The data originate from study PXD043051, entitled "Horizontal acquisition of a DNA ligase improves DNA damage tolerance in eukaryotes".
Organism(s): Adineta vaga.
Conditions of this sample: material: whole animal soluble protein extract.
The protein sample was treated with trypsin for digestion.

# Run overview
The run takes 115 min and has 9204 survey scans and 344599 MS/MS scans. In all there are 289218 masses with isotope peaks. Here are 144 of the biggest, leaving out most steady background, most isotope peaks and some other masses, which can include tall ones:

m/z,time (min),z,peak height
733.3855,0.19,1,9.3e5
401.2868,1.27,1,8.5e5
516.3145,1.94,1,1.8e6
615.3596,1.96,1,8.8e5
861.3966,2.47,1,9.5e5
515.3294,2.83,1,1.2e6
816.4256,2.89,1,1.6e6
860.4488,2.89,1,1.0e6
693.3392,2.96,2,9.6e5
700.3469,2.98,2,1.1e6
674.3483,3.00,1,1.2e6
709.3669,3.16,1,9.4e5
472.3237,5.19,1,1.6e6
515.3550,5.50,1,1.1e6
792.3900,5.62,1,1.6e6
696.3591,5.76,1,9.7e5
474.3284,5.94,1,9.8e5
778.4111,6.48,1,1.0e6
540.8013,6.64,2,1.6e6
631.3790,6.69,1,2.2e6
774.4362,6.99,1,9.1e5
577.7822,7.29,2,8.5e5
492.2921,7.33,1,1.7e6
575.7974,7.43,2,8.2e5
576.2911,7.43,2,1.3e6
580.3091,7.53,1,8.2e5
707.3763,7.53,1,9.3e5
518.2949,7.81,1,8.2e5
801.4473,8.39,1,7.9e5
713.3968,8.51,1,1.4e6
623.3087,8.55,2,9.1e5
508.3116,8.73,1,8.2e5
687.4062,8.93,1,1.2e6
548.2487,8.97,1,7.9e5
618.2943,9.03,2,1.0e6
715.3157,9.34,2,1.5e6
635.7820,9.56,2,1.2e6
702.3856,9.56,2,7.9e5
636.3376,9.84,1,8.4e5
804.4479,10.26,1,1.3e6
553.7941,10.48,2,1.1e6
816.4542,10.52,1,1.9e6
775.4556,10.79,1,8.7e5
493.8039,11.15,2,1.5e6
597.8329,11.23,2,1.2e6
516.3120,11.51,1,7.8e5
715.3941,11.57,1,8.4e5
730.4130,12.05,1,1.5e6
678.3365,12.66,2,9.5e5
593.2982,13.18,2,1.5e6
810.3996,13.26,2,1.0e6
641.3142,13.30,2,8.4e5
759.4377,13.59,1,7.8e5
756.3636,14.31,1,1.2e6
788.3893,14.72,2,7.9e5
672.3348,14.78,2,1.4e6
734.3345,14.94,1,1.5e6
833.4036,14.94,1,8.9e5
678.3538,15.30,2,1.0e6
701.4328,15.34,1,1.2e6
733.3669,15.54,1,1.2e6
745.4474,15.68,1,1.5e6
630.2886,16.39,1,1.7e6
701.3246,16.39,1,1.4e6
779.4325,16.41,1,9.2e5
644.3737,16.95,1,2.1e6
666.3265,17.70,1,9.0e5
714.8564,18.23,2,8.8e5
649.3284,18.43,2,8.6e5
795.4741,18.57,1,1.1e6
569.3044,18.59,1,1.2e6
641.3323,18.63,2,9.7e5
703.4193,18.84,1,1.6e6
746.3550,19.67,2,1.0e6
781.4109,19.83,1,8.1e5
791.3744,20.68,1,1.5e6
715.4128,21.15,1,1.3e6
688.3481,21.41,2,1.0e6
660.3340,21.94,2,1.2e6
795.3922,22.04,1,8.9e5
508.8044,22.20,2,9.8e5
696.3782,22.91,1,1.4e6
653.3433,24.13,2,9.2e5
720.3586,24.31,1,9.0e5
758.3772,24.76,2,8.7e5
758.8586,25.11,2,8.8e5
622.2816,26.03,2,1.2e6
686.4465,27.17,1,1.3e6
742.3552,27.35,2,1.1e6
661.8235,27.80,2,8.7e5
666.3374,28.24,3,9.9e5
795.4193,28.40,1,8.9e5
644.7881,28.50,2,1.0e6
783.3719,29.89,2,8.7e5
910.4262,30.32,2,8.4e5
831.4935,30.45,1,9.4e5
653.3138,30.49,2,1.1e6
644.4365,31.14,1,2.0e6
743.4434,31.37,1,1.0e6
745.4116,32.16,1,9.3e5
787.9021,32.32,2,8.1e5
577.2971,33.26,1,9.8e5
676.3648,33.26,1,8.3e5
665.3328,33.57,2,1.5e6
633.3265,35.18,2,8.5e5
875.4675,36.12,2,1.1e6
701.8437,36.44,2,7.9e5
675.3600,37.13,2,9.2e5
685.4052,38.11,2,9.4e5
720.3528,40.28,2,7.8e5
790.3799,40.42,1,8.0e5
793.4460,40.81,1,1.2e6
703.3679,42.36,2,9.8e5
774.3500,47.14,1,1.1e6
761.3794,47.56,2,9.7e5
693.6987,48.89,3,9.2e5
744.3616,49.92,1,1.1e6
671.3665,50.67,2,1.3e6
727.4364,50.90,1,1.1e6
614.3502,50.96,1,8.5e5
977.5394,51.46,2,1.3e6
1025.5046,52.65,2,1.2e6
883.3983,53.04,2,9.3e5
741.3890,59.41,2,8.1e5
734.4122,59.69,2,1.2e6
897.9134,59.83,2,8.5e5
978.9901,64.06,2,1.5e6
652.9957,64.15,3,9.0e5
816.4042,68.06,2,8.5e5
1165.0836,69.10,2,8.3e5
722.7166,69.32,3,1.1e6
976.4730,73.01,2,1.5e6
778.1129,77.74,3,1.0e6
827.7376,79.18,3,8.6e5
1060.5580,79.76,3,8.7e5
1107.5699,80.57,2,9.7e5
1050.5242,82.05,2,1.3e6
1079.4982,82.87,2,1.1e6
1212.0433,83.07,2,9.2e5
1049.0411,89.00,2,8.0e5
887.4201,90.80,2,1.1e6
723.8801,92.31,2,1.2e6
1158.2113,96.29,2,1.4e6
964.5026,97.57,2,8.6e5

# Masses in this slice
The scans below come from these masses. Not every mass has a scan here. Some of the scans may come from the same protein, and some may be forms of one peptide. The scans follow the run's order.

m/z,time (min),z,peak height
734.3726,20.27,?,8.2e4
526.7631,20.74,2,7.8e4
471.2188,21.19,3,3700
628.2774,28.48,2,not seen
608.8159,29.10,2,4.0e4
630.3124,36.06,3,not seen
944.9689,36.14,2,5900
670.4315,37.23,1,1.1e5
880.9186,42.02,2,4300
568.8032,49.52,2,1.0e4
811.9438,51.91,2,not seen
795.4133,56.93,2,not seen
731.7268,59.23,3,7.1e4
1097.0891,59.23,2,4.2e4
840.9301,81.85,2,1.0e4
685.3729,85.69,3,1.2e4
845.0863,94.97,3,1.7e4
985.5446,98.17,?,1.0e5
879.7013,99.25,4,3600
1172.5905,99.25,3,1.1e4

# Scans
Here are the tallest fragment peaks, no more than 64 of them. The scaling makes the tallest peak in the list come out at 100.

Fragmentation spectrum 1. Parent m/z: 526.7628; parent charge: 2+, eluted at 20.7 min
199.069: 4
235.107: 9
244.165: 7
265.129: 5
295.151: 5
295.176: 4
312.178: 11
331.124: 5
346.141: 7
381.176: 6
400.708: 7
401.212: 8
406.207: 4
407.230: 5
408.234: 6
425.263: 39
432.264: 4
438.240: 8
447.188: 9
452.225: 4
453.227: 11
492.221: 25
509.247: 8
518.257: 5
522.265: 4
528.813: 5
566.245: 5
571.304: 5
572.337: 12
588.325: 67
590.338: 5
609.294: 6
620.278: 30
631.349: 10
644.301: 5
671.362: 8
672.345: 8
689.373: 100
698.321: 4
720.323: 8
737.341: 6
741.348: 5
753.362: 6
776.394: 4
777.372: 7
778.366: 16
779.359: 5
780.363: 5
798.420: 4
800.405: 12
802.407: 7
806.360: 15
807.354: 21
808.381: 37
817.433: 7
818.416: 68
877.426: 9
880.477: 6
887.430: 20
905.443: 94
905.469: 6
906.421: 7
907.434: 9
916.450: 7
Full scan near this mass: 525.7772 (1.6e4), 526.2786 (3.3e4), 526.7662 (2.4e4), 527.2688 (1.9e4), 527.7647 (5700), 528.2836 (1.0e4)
Likeliest peptide: FSETYLHR
P(correct): 99%
Explained peaks:
235.11 → b2
295.15 → y2-NH3
312.18 → y2
346.14 → b3-H2O
400.71 → y6-H2O^2
408.23 → y3-NH3
425.26 → y3
447.19 → b4-H2O
453.23 → y7^2
571.30 → y4-NH3
588.33 → y4
671.36 → y5-H2O
672.35 → y5-NH3
689.37 → y5
741.35 → b6
800.41 → y6-H2O
818.42 → y6
887.43 → y7-H2O
905.44 → y7

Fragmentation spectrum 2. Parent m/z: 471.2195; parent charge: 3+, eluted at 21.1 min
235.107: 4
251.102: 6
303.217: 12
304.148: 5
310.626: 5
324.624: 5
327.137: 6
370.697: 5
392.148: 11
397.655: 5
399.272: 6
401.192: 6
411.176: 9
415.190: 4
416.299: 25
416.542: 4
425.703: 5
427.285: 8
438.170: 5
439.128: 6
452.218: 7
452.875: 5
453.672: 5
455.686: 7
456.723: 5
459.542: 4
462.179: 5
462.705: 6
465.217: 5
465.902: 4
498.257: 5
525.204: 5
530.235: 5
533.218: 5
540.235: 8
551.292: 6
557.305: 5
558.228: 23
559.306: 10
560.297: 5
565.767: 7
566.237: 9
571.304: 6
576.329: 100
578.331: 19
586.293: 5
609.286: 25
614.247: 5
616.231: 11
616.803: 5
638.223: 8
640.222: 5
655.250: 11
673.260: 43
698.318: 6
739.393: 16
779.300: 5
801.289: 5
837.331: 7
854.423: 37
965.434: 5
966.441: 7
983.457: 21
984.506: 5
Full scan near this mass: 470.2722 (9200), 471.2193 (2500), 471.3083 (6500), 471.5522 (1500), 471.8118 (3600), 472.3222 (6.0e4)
Likeliest peptide: GHSFEDYC(cam)LKR
P(correct): 99%
Explained peaks:
235.11 → int. SF
303.22 → y2
392.15 → int. FED
399.27 → y3-NH3
411.18 → b4-H2O
416.30 → y3
439.13 → int. DYC(cam)
465.22 → prec-H2O^3
530.24 → a5
558.23 → b5
559.31 → y4-NH3
565.77 → y8^2
576.33 → y4
609.29 → y9^2
655.25 → b6-H2O
673.26 → b6
739.39 → y5
854.42 → y6
966.44 → y7-NH3
983.46 → y7

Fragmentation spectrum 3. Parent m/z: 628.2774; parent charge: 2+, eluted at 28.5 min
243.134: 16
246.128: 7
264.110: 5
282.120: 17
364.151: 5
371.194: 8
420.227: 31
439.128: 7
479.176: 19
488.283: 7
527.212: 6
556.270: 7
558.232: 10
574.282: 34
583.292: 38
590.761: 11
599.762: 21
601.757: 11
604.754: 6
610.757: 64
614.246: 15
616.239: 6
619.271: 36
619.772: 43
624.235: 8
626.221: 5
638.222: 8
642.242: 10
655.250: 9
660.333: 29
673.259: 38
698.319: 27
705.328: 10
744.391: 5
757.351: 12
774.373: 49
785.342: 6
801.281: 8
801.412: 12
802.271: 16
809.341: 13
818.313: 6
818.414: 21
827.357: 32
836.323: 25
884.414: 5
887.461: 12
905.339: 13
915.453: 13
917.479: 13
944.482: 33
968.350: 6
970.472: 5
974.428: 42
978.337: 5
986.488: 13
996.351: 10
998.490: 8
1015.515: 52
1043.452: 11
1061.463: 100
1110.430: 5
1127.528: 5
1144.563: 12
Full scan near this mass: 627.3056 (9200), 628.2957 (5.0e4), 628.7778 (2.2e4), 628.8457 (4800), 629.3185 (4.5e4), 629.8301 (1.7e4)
Compared with scan 2, this peptide measures about 156.10 Da lighter. The peaks in common include that scan's b5 and b6. Moved by the same mass: that scan's y4 to 420.23 (y3 here), y5 to 583.29 (y4 here), y6 to 698.32 (y5 here), y7 to 827.36 (y6 here).
Likeliest peptide: GHSFEDYC(cam)LK
P(correct): 99%
Explained peaks:
264.11 → b3-H2O
282.12 → b3
364.15 → int. SFE
420.23 → y3
439.13 → int. DYC(cam)
479.18 → int. SFED
558.23 → b5
583.29 → y4
590.76 → y9-H2O^2
599.76 → y9^2
619.27 → prec-H2O^2
619.77 → prec-H2O^2+i
655.25 → b6-H2O
673.26 → b6
698.32 → y5
818.31 → b7-H2O
827.36 → y6
836.32 → b7
974.43 → y7
978.34 → b8-H2O
996.35 → b8
1043.45 → y8-H2O
1061.46 → y8

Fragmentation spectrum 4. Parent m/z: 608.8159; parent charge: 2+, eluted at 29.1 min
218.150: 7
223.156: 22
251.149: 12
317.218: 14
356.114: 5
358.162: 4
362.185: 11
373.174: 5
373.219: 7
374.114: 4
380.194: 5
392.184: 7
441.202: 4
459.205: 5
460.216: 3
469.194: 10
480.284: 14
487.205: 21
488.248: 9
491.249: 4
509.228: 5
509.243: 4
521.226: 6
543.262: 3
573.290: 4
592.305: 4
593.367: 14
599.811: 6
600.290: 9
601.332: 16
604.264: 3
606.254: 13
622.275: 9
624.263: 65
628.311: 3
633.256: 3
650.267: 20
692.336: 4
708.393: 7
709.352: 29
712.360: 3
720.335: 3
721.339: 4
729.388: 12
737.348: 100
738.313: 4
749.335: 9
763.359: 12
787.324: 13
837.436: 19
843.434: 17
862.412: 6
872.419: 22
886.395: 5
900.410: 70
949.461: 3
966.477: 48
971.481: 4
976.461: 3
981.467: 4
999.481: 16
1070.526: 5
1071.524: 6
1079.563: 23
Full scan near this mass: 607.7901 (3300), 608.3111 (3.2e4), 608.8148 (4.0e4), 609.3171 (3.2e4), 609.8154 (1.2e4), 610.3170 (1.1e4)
Likeliest peptide: HIEEDLYVAK
P(correct): 99%
Explained peaks:
218.15 → y2
223.16 → a2
251.15 → b2
317.22 → y3
358.16 → int. EDL
362.19 → b3-H2O
380.19 → b3
392.18 → int. DLY
480.28 → y4
487.21 → int. IEED
491.25 → int. DLYV
521.23 → int. EDLY
593.37 → y5
599.81 → prec-H2O^2
606.25 → b5-H2O
624.26 → b5
708.39 → y6
709.35 → a6
737.35 → b6
837.44 → y7
872.42 → a7
900.41 → b7
949.46 → y8-NH3
966.48 → y8
971.48 → a8
981.47 → b8-H2O
999.48 → b8
1070.53 → b9
1071.52 → b9+i
1079.56 → y9

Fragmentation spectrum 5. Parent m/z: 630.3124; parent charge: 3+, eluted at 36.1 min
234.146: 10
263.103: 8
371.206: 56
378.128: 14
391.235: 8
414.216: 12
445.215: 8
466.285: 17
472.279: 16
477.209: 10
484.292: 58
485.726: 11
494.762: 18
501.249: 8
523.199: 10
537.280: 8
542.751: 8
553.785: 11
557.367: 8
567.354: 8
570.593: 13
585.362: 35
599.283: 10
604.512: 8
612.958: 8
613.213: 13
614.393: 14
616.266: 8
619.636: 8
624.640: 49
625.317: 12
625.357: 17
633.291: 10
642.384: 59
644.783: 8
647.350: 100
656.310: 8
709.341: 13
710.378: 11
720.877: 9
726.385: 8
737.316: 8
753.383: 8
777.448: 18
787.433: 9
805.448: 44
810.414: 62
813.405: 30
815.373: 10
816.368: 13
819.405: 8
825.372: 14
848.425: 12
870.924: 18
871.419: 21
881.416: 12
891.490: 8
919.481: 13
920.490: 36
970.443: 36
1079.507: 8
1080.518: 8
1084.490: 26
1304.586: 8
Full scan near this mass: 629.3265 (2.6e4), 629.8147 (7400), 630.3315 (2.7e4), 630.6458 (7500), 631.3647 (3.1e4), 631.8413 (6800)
Likeliest peptide: KITELGYNC(cam)YYIHSK
P(correct): 99%
Explained peaks:
234.15 → y2
371.21 → y3
414.22 → int. YIH
466.29 → y4-H2O
472.28 → b4
477.21 → y7-NH3^2
484.29 → y4
485.73 → y7^2
501.25 → int. YIHS
542.75 → y8^2
557.37 → a5
567.35 → b5-H2O
585.36 → b5
614.39 → a6
624.64 → prec-NH3^3
625.36 → b6-NH3
642.38 → b6
647.35 → y5
709.34 → y11^2
777.45 → a7
787.43 → b7-H2O
805.45 → b7
810.41 → y6
815.37 → y13-H2O^2
819.41 → b13-H2O^2
891.49 → a8
919.48 → b8
970.44 → y7
1079.51 → b9
1080.52 → b9+i
1084.49 → y8
1304.59 → y10

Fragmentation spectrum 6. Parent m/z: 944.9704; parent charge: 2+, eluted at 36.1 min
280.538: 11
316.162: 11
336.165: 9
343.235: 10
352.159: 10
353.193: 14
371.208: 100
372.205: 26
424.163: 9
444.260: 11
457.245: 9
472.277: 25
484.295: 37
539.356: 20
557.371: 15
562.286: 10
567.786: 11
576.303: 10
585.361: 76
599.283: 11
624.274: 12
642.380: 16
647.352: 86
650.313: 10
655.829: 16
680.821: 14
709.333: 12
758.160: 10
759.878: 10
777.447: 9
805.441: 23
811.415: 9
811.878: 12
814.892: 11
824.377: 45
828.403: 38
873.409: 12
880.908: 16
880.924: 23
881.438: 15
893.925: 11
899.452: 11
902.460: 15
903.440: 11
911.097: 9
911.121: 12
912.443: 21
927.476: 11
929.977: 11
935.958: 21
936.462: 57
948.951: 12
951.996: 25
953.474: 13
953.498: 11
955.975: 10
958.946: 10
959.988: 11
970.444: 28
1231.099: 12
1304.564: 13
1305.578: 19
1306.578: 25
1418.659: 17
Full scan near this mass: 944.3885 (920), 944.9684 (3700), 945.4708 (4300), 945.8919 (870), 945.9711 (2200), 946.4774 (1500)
Same neutral mass as scan 5, at another charge and at about the same time. Shared peaks include scan 5's b6, b7, y3, y4, y5, y7, y10 and y11^2.
Likeliest peptide: KITELGYNC(cam)YYIHSK
P(correct): 99%
Explained peaks:
343.24 → b3
353.19 → y3-H2O
371.21 → y3
472.28 → b4
484.30 → y4
585.36 → b5
624.27 → y9^2
642.38 → b6
647.35 → y5
709.33 → y11^2
759.88 → b12^2
777.45 → a7
805.44 → b7
824.38 → y13^2
828.40 → b13^2
880.92 → y14^2
902.46 → b8-NH3
935.96 → prec-H2O^2
936.46 → prec-NH3^2
970.44 → y7
1304.56 → y10
1305.58 → y10+i
1306.58 → y10+2i

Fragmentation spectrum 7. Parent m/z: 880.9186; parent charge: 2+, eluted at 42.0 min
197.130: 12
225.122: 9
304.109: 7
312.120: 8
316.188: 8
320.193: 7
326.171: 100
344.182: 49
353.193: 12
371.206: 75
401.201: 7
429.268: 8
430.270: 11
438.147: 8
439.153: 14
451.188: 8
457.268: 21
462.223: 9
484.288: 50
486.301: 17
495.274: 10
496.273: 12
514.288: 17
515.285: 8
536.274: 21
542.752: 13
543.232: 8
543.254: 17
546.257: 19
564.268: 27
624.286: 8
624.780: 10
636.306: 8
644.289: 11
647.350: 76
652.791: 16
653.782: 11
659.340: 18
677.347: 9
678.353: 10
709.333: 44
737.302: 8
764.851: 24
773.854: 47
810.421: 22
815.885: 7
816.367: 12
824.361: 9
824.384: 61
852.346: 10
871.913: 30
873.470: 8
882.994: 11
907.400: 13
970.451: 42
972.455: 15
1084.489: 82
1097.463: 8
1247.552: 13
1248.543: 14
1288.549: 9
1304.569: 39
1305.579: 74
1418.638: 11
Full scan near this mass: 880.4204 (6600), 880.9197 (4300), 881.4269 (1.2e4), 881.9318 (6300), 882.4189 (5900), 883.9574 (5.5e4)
Against scan 5, this peptide measures about 128.09 Da lighter. The peaks in common include that scan's y4, y5, y6, y7, y8, y8^2, y10 and y11^2. Shifted by that mass: that scan's b4 to 344.18 (b3 here), b5 to 457.27 (b4 here), b6 to 514.29 (b5 here), b7 to 677.35 (b6 here).
Likeliest peptide: ITELGYNC(cam)YYIHSK
P(correct): 99%
Explained peaks:
197.13 → b2-H2O
316.19 → a3
326.17 → b3-H2O
344.18 → b3
353.19 → y3-H2O
371.21 → y3
401.20 → int. TELG
429.27 → a4
438.15 → int. YNC(cam)
457.27 → b4
484.29 → y4
496.27 → b5-H2O
514.29 → b5
542.75 → y8^2
543.25 → y8^2+i
624.29 → y9^2
644.29 → y10-NH3^2
647.35 → y5
652.79 → y10^2
659.34 → b6-H2O
677.35 → b6
709.33 → y11^2
764.85 → y12-H2O^2
773.85 → y12^2
810.42 → y6
824.38 → y13^2
871.91 → prec-H2O^2
970.45 → y7
1084.49 → y8
1097.46 → b9-NH3
1247.55 → y9
1304.57 → y10

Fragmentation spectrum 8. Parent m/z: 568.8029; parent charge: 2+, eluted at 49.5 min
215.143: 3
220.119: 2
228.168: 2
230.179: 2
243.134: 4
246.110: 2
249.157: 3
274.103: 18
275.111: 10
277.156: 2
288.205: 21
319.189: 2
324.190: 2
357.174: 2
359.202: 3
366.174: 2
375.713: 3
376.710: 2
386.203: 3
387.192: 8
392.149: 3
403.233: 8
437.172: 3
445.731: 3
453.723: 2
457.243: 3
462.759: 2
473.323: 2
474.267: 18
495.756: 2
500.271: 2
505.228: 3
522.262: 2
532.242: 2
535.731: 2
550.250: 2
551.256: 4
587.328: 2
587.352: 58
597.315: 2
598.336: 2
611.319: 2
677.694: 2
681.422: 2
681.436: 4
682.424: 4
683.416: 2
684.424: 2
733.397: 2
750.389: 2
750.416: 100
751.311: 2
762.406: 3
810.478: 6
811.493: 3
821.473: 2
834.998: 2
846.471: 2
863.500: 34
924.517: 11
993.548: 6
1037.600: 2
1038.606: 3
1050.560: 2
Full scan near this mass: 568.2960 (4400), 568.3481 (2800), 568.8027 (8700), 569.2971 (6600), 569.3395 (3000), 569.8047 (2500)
Likeliest peptide: GSEYLIDALR
P(correct): 70%
Next best: GSEYLIADLR [15%]; anything else [15%]
Explained peaks for the first candidate:
246.11 → a3
274.10 → b3
277.16 → int. YL
288.21 → y2
437.17 → b4
457.24 → y4-NH3
474.27 → y4
532.24 → b5-H2O
550.25 → b5
587.35 → y5
682.42 → y6-H2O
683.42 → y6-NH3
846.47 → y7-NH3
863.50 → y7

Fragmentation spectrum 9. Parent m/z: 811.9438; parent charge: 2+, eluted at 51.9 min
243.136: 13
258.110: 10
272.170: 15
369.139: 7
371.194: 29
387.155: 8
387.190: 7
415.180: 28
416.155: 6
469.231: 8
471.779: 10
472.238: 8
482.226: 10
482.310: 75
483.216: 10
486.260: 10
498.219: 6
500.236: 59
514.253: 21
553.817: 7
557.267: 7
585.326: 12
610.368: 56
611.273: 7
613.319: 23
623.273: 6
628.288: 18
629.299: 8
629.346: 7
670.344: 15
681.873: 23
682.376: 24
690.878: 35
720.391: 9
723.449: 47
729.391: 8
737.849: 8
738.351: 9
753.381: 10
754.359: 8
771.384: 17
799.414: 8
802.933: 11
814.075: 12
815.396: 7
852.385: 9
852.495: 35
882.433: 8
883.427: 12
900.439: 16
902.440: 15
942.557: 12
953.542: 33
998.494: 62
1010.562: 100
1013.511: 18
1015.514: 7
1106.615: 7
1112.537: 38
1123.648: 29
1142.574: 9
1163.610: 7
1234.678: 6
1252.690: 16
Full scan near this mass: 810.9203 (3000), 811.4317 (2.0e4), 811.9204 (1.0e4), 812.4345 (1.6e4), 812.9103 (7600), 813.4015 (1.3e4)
Likeliest peptide: IEQELGTEIQPIPR
P(correct): 99%
Explained peaks:
243.14 → b2
258.11 → int. EQ
272.17 → y2
371.19 → b3
472.24 → a4
482.23 → b4-H2O
482.31 → y4
500.24 → b4
553.82 → y10-NH3^2
585.33 → a5
610.37 → y5
613.32 → b5
670.34 → b6
681.87 → y12-H2O^2
682.38 → y12-H2O^2+i
690.88 → y12^2
723.45 → y6
753.38 → b7-H2O
754.36 → b7-NH3
771.38 → b7
802.93 → prec-H2O^2
852.50 → y7
900.44 → b8
953.54 → y8
1010.56 → y9
1013.51 → b9
1106.62 → y10-NH3
1123.65 → y10
1234.68 → y11-H2O
1252.69 → y11

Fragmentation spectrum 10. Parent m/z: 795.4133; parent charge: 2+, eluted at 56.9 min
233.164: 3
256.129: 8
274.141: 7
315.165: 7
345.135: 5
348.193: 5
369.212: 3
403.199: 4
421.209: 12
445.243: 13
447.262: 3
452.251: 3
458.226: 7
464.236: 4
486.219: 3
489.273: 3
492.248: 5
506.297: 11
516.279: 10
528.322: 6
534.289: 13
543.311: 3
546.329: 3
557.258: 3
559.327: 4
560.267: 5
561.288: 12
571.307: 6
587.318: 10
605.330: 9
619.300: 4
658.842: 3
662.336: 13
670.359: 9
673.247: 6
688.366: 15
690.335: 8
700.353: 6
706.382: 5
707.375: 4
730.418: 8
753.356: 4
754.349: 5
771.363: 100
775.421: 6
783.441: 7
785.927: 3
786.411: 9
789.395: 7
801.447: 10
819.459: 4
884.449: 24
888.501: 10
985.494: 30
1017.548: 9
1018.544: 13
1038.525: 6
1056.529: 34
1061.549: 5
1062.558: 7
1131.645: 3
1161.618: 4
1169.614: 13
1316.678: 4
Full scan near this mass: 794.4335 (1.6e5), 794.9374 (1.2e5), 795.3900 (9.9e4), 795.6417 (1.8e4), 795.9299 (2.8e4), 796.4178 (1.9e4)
Likeliest peptide: unidentified

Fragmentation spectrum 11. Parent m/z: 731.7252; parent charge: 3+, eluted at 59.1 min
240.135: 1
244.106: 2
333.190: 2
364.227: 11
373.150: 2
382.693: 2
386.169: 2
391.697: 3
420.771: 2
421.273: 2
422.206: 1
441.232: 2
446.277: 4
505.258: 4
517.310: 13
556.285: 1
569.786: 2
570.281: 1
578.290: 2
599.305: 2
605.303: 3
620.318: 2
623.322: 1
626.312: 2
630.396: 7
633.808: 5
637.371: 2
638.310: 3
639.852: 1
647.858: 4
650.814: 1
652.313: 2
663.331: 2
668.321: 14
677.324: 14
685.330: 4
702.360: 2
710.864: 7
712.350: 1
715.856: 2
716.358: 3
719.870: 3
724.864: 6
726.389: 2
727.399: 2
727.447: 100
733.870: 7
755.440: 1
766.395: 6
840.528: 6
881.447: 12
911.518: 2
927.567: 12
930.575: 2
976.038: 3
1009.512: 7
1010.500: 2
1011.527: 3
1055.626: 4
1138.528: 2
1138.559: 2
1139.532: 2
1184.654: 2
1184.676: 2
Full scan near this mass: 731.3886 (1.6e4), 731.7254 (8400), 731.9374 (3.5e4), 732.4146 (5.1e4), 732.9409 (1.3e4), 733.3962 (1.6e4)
Likeliest peptide: GWEKPSPVQEQSIPIALTGR
P(correct): 99%
Explained peaks:
244.11 → b2
333.19 → y3
364.23 → y7^2
373.15 → b3
382.69 → b7-H2O^2
386.17 → int. QEQ
391.70 → b7^2
420.77 → y8^2
441.23 → b8^2
446.28 → y4
505.26 → b9^2
517.31 → y5
569.79 → b10^2
630.40 → y6
633.81 → b11^2
647.86 → y12-H2O^2
668.32 → b12-H2O^2
677.32 → b12^2
685.33 → b6
724.86 → b13-H2O^2
727.45 → y7
733.87 → b13^2
840.53 → y8
881.45 → b8
927.57 → y9
1009.51 → b9
1055.63 → y10
1138.56 → b10
1184.65 → y11

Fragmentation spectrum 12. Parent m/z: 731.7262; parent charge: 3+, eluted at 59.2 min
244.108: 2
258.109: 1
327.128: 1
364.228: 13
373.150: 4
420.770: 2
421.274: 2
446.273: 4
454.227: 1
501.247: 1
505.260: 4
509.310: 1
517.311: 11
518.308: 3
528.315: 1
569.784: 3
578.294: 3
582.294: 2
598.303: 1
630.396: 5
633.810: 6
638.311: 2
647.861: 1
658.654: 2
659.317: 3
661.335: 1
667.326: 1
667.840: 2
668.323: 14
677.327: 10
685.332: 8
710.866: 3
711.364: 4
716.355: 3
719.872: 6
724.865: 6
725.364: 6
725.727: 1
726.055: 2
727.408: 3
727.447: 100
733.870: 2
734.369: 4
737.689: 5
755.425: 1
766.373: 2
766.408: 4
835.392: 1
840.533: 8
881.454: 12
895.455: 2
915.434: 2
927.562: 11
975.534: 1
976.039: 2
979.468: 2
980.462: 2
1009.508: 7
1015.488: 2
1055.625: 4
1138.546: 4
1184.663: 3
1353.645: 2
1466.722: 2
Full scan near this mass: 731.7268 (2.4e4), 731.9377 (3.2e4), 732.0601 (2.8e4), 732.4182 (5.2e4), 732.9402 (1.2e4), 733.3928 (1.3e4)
Same precursor as scan 11 and at about the same time. Recurring here: that scan's y6, y7, y7^2, y8, y8^2, y9, y10 and y11.
Likeliest peptide: GWEKPSPVQEQSIPIALTGR
P(correct): 99%
Explained peaks:
244.11 → b2
258.11 → int. QE
364.23 → y7^2
373.15 → b3
420.77 → y8^2
446.27 → y4
501.25 → b4
505.26 → b9^2
517.31 → y5
528.32 → y10^2
569.78 → b10^2
582.29 → int. PVQEQ
598.30 → b5
630.40 → y6
633.81 → b11^2
647.86 → y12-H2O^2
667.33 → b6-H2O
668.32 → b12-H2O^2
677.33 → b12^2
685.33 → b6
724.87 → b13-H2O^2
725.36 → b13-H2O^2+i
725.73 → prec-H2O^3
726.06 → prec-NH3^3
727.45 → y7
733.87 → b13^2
734.37 → b13^2+i
840.53 → y8
881.45 → b8
927.56 → y9
975.53 → y18^2
976.04 → y18^2+i
1009.51 → b9
1055.63 → y10
1138.55 → b10
1184.66 → y11
1353.65 → b12
1466.72 → b13

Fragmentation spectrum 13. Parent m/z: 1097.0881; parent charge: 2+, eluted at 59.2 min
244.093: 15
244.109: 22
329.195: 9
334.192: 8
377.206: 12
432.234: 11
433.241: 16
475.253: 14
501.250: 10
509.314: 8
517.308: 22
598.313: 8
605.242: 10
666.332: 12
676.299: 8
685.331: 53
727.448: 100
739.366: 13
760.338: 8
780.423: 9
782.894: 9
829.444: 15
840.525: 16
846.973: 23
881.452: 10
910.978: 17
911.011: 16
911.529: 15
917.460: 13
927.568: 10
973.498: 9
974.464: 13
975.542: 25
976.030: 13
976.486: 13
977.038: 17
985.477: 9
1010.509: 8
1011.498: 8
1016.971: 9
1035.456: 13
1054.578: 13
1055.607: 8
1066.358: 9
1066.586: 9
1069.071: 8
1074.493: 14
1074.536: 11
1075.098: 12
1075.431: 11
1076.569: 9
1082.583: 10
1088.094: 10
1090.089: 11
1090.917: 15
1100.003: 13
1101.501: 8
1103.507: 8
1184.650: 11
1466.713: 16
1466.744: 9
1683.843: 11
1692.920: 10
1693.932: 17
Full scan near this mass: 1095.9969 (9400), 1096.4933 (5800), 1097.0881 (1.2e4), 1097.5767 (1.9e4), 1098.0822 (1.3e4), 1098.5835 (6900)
The same neutral mass as scan 12, in a different charge state and at about the same time. Shared peaks include that scan's b13, y5, y7, y8, y9, y10, y11 and y18^2.
Likeliest peptide: GWEKPSPVQEQSIPIALTGR
P(correct): 99%
Explained peaks:
244.11 → b2
501.25 → b4
517.31 → y5
685.33 → b6
727.45 → y7
840.53 → y8
846.97 → y16^2
881.45 → b8
911.01 → y17^2
927.57 → y9
975.54 → y18^2
1055.61 → y10
1088.09 → prec-H2O^2
1184.65 → y11
1466.71 → b13
1692.92 → y16
1693.93 → y16+i

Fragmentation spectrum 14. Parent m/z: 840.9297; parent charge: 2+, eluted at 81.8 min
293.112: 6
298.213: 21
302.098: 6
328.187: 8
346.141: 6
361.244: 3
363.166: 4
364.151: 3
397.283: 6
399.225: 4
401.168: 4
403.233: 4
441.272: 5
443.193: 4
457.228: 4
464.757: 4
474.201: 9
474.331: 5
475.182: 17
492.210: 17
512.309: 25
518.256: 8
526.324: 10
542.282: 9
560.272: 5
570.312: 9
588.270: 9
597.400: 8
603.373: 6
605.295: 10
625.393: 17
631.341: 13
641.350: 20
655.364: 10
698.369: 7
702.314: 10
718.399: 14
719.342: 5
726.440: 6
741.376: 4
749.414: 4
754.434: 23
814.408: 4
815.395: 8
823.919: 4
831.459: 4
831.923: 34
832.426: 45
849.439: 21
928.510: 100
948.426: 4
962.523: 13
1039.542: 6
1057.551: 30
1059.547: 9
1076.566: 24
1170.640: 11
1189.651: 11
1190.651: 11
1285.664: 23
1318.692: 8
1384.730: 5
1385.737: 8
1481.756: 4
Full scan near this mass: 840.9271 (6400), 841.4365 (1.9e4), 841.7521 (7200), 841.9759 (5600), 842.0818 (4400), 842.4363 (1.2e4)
Likeliest peptide: QAYEINLMDELTLK
P(correct): 99%
Explained peaks:
346.14 → b3-NH3
361.24 → y3
363.17 → b3
364.15 → int. AYE
474.20 → b4-H2O
474.33 → y4
475.18 → b4-NH3
492.21 → b4
588.27 → b5-NH3
603.37 → y5
605.30 → b5
702.31 → b6-NH3
718.40 → y6
719.34 → b6
741.38 → y12^2
814.41 → b7-H2O
815.40 → b7-NH3
831.92 → prec-H2O^2
832.43 → b7
849.44 → y7
962.52 → y8
1059.55 → y9-NH3
1076.57 → y9
1189.65 → y10
1190.65 → y10+i
1318.69 → y11
1481.76 → y12

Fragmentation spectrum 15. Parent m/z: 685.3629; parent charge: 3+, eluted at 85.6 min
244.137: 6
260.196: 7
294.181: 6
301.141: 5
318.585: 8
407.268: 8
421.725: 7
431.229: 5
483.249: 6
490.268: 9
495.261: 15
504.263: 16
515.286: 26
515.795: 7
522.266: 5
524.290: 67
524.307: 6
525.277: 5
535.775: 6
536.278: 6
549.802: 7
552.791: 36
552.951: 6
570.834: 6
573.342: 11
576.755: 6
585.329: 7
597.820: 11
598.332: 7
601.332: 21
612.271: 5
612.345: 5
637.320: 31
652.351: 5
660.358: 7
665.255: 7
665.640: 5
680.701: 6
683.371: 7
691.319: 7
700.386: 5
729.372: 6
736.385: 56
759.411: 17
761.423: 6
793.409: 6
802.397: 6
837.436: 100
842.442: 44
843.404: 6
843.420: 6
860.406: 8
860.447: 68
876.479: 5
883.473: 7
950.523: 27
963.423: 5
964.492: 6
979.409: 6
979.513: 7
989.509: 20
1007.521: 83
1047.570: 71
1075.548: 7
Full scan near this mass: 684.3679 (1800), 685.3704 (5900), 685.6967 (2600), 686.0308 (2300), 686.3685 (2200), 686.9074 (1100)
Likeliest peptide: QVMLFSAT(-h2o)FPLTVDDFIK
P(correct): 20%
Next best: QVMLFS(-h2o)ATFPLTVDDFIK [15%]; anything else [65%]
Explained peaks for the first candidate:
260.20 → y2
407.27 → y3
515.29 → y9-H2O^2
524.29 → y9^2
597.82 → y10^2
637.32 → y5
736.39 → y6
837.44 → y7
843.40 → b8-NH3
860.45 → b8
950.52 → y8
979.51 → a9
989.51 → b9-H2O
1007.52 → b9
1047.57 → y9

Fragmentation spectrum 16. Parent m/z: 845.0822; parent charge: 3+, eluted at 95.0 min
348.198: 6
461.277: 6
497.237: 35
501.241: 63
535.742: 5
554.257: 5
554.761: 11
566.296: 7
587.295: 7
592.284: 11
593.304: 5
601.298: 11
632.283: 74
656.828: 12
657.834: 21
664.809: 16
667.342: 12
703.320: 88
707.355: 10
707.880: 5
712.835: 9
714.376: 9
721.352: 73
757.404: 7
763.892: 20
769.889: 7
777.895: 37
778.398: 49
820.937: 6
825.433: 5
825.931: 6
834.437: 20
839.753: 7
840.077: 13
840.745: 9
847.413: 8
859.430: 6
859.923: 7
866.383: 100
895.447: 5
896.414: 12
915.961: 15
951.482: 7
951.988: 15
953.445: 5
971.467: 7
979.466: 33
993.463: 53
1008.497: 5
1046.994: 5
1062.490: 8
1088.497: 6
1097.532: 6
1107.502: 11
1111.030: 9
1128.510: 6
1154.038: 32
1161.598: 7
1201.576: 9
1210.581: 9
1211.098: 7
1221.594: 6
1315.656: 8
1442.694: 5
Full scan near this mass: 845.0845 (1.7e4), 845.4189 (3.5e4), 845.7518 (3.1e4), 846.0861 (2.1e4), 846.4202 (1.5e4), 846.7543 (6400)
Likeliest peptide: LLSQDYNHLLDELLYAMPNDR
P(correct): 99%
Explained peaks:
461.28 → int. LLYA
501.24 → y4
632.28 → y5
656.83 → b11^2
703.32 → y6
712.84 → b12-NH3^2
721.35 → b12^2
777.90 → b13^2
778.40 → b13^2+i
825.43 → b14-H2O^2
825.93 → b14-H2O^2+i
834.44 → b14^2
866.38 → y7
915.96 → b15^2
951.48 → b16^2
953.45 → b8-H2O
971.47 → b8
979.47 → y8
1008.50 → b17-NH3^2
1154.04 → y19^2
1201.58 → y20-H2O^2
1210.58 → y20^2
1221.59 → y10
Further peaks fit a co-eluting peptide: DDELTHLYTLILNPDNTYEVR, 3+, precursor 845.42. Ions: y4 566.30, y5 667.34, y7 896.41, y8 993.46, b9 1088.50, y9 1107.50

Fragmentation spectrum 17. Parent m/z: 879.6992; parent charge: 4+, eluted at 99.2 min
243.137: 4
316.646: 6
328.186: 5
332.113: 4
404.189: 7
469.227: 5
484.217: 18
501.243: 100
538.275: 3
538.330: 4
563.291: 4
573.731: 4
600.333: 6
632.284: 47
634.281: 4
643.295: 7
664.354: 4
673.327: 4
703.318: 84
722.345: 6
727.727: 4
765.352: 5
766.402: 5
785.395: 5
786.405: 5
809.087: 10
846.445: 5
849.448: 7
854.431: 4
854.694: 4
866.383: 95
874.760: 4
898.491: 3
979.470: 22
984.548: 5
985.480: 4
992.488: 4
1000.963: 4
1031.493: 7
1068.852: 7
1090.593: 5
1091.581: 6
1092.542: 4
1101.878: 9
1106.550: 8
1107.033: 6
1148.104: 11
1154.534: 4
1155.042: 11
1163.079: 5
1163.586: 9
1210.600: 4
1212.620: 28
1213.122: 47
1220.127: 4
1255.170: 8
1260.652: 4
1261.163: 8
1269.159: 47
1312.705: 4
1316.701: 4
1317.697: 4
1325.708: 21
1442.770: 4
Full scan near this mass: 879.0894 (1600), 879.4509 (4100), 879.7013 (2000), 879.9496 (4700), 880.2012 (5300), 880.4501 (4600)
Compared with scan 16, this peptide measures about 982.54 Da heavier. Recurring here: that scan's y4, y5, y6, y7, y8 and y20^2. Moved by the same mass, divided by the ion's charge: that scan's b11^2 to 1148.10 (b20^2 here), b12^2 to 1212.62 (b21^2 here), b13^2 to 1269.16 (b22^2 here), b14^2 to 1325.71 (b23^2 here), b16^2 to 1442.77 (b25^2 here).
Likeliest peptide: VIVLDEADKLLSQDYNHLLDELLYAMPNDR
P(correct): 90%
Explained peaks:
243.14 → int. EL
316.65 → y5^2
328.19 → int. VLD
404.19 → y3
484.22 → y4-NH3
501.24 → y4
538.28 → y9-NH3^2
632.28 → y5
703.32 → y6
846.45 → b22^3
866.38 → y7
979.47 → y8
1068.85 → y27^3
1090.59 → b19^2
1092.54 → y9
1101.88 → y28^3
1148.10 → b20^2
1210.60 → y20^2
1212.62 → b21^2
1213.12 → b21^2+i
1260.65 → b22-NH3^2
1261.16 → b22-NH3^2+i
1269.16 → b22^2
1316.70 → b23-H2O^2
1325.71 → b23^2
1442.77 → b25^2

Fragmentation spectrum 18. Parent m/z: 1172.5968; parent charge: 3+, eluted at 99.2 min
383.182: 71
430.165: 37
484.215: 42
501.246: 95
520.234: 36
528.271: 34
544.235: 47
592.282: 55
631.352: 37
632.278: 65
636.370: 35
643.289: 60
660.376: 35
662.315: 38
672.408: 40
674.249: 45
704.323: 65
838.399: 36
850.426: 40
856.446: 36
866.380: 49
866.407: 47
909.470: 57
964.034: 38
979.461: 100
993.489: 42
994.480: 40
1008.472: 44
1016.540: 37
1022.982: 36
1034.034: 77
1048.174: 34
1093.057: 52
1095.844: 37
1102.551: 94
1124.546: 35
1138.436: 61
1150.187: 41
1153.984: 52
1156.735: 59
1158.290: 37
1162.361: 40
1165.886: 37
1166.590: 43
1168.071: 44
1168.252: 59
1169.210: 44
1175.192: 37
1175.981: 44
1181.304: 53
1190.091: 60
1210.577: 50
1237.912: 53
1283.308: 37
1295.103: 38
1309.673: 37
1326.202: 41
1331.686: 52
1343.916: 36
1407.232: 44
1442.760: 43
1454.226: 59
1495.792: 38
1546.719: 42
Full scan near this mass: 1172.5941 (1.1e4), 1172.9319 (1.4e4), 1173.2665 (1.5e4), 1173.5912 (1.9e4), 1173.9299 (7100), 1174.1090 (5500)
The same neutral mass as scan 17, in a different charge state and at about the same time. The peaks in common include scan 17's b25^2, y4, y5, y7, y8 and y20^2.
Likeliest peptide: VIVLDEADKLLSQDYNHLLDELLYAMPNDR
P(correct): 90%
Explained peaks:
484.22 → y4-NH3
501.25 → y4
632.28 → y5
850.43 → y14^2
866.38 → y7
979.46 → y8
1034.03 → b18^2
1166.59 → prec-H2O^3
1210.58 → y20^2
1407.23 → b24^2
1442.76 → b25^2

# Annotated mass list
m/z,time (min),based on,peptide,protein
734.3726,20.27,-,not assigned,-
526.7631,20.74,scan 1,FSETYLHR,RNA helicase (A0A816GGJ2)
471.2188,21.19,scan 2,GHSFEDYC(cam)LKR,RNA helicase (A0A816GGJ2)
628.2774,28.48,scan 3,GHSFEDYC(cam)LK,RNA helicase (A0A816GGJ2)
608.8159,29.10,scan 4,HIEEDLYVAK,RNA helicase (A0A816GGJ2)
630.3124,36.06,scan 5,KITELGYNC(cam)YYIHSK,RNA helicase (A0A816GGJ2)
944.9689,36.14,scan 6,KITELGYNC(cam)YYIHSK,RNA helicase (A0A816GGJ2)
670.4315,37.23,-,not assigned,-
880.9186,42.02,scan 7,ITELGYNC(cam)YYIHSK,RNA helicase (A0A816GGJ2)
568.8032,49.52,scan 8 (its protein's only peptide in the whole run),GSEYLIDALR (uncertain),"Ubiquitin-like domain-containing protein (A0A819BEF6), if the peptide is right (rests on one peptide)"
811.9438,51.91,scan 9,IEQELGTEIQPIPR,RNA helicase (A0A816GGJ2)
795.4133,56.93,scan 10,not assigned,-
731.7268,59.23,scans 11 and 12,GWEKPSPVQEQSIPIALTGR,RNA helicase (A0A816GGJ2)
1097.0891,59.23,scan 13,GWEKPSPVQEQSIPIALTGR,RNA helicase (A0A816GGJ2)
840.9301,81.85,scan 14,QAYEINLMDELTLK,RNA helicase (A0A816GGJ2)
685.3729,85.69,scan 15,QVMLFSAT(-h2o)FPLTVDDFIK (only a guess),"RNA helicase (A0A816GGJ2), if the peptide is right"
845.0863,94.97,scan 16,LLSQDYNHLLDELLYAMPNDR,RNA helicase (A0A816GGJ2)
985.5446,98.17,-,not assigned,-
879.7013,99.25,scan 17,VIVLDEADKLLSQDYNHLLDELLYAMPNDR,RNA helicase (A0A816GGJ2)
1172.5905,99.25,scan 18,VIVLDEADKLLSQDYNHLLDELLYAMPNDR,RNA helicase (A0A816GGJ2)

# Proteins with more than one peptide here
- Scans 1, 2, 3, 4, 5, 6, 7, 9, 11, 12, 13, 14, 16, 17 and 18: 11 peptides of RNA helicase (XAT740_LOCUS59129, A0A816GGJ2, Adineta ricciae). These scans cover residues 69-79, 89-108, 215-244, 267-280, 326-340, 387-394 and 422-445 of its 461 residues. Scan 15 may belong here too.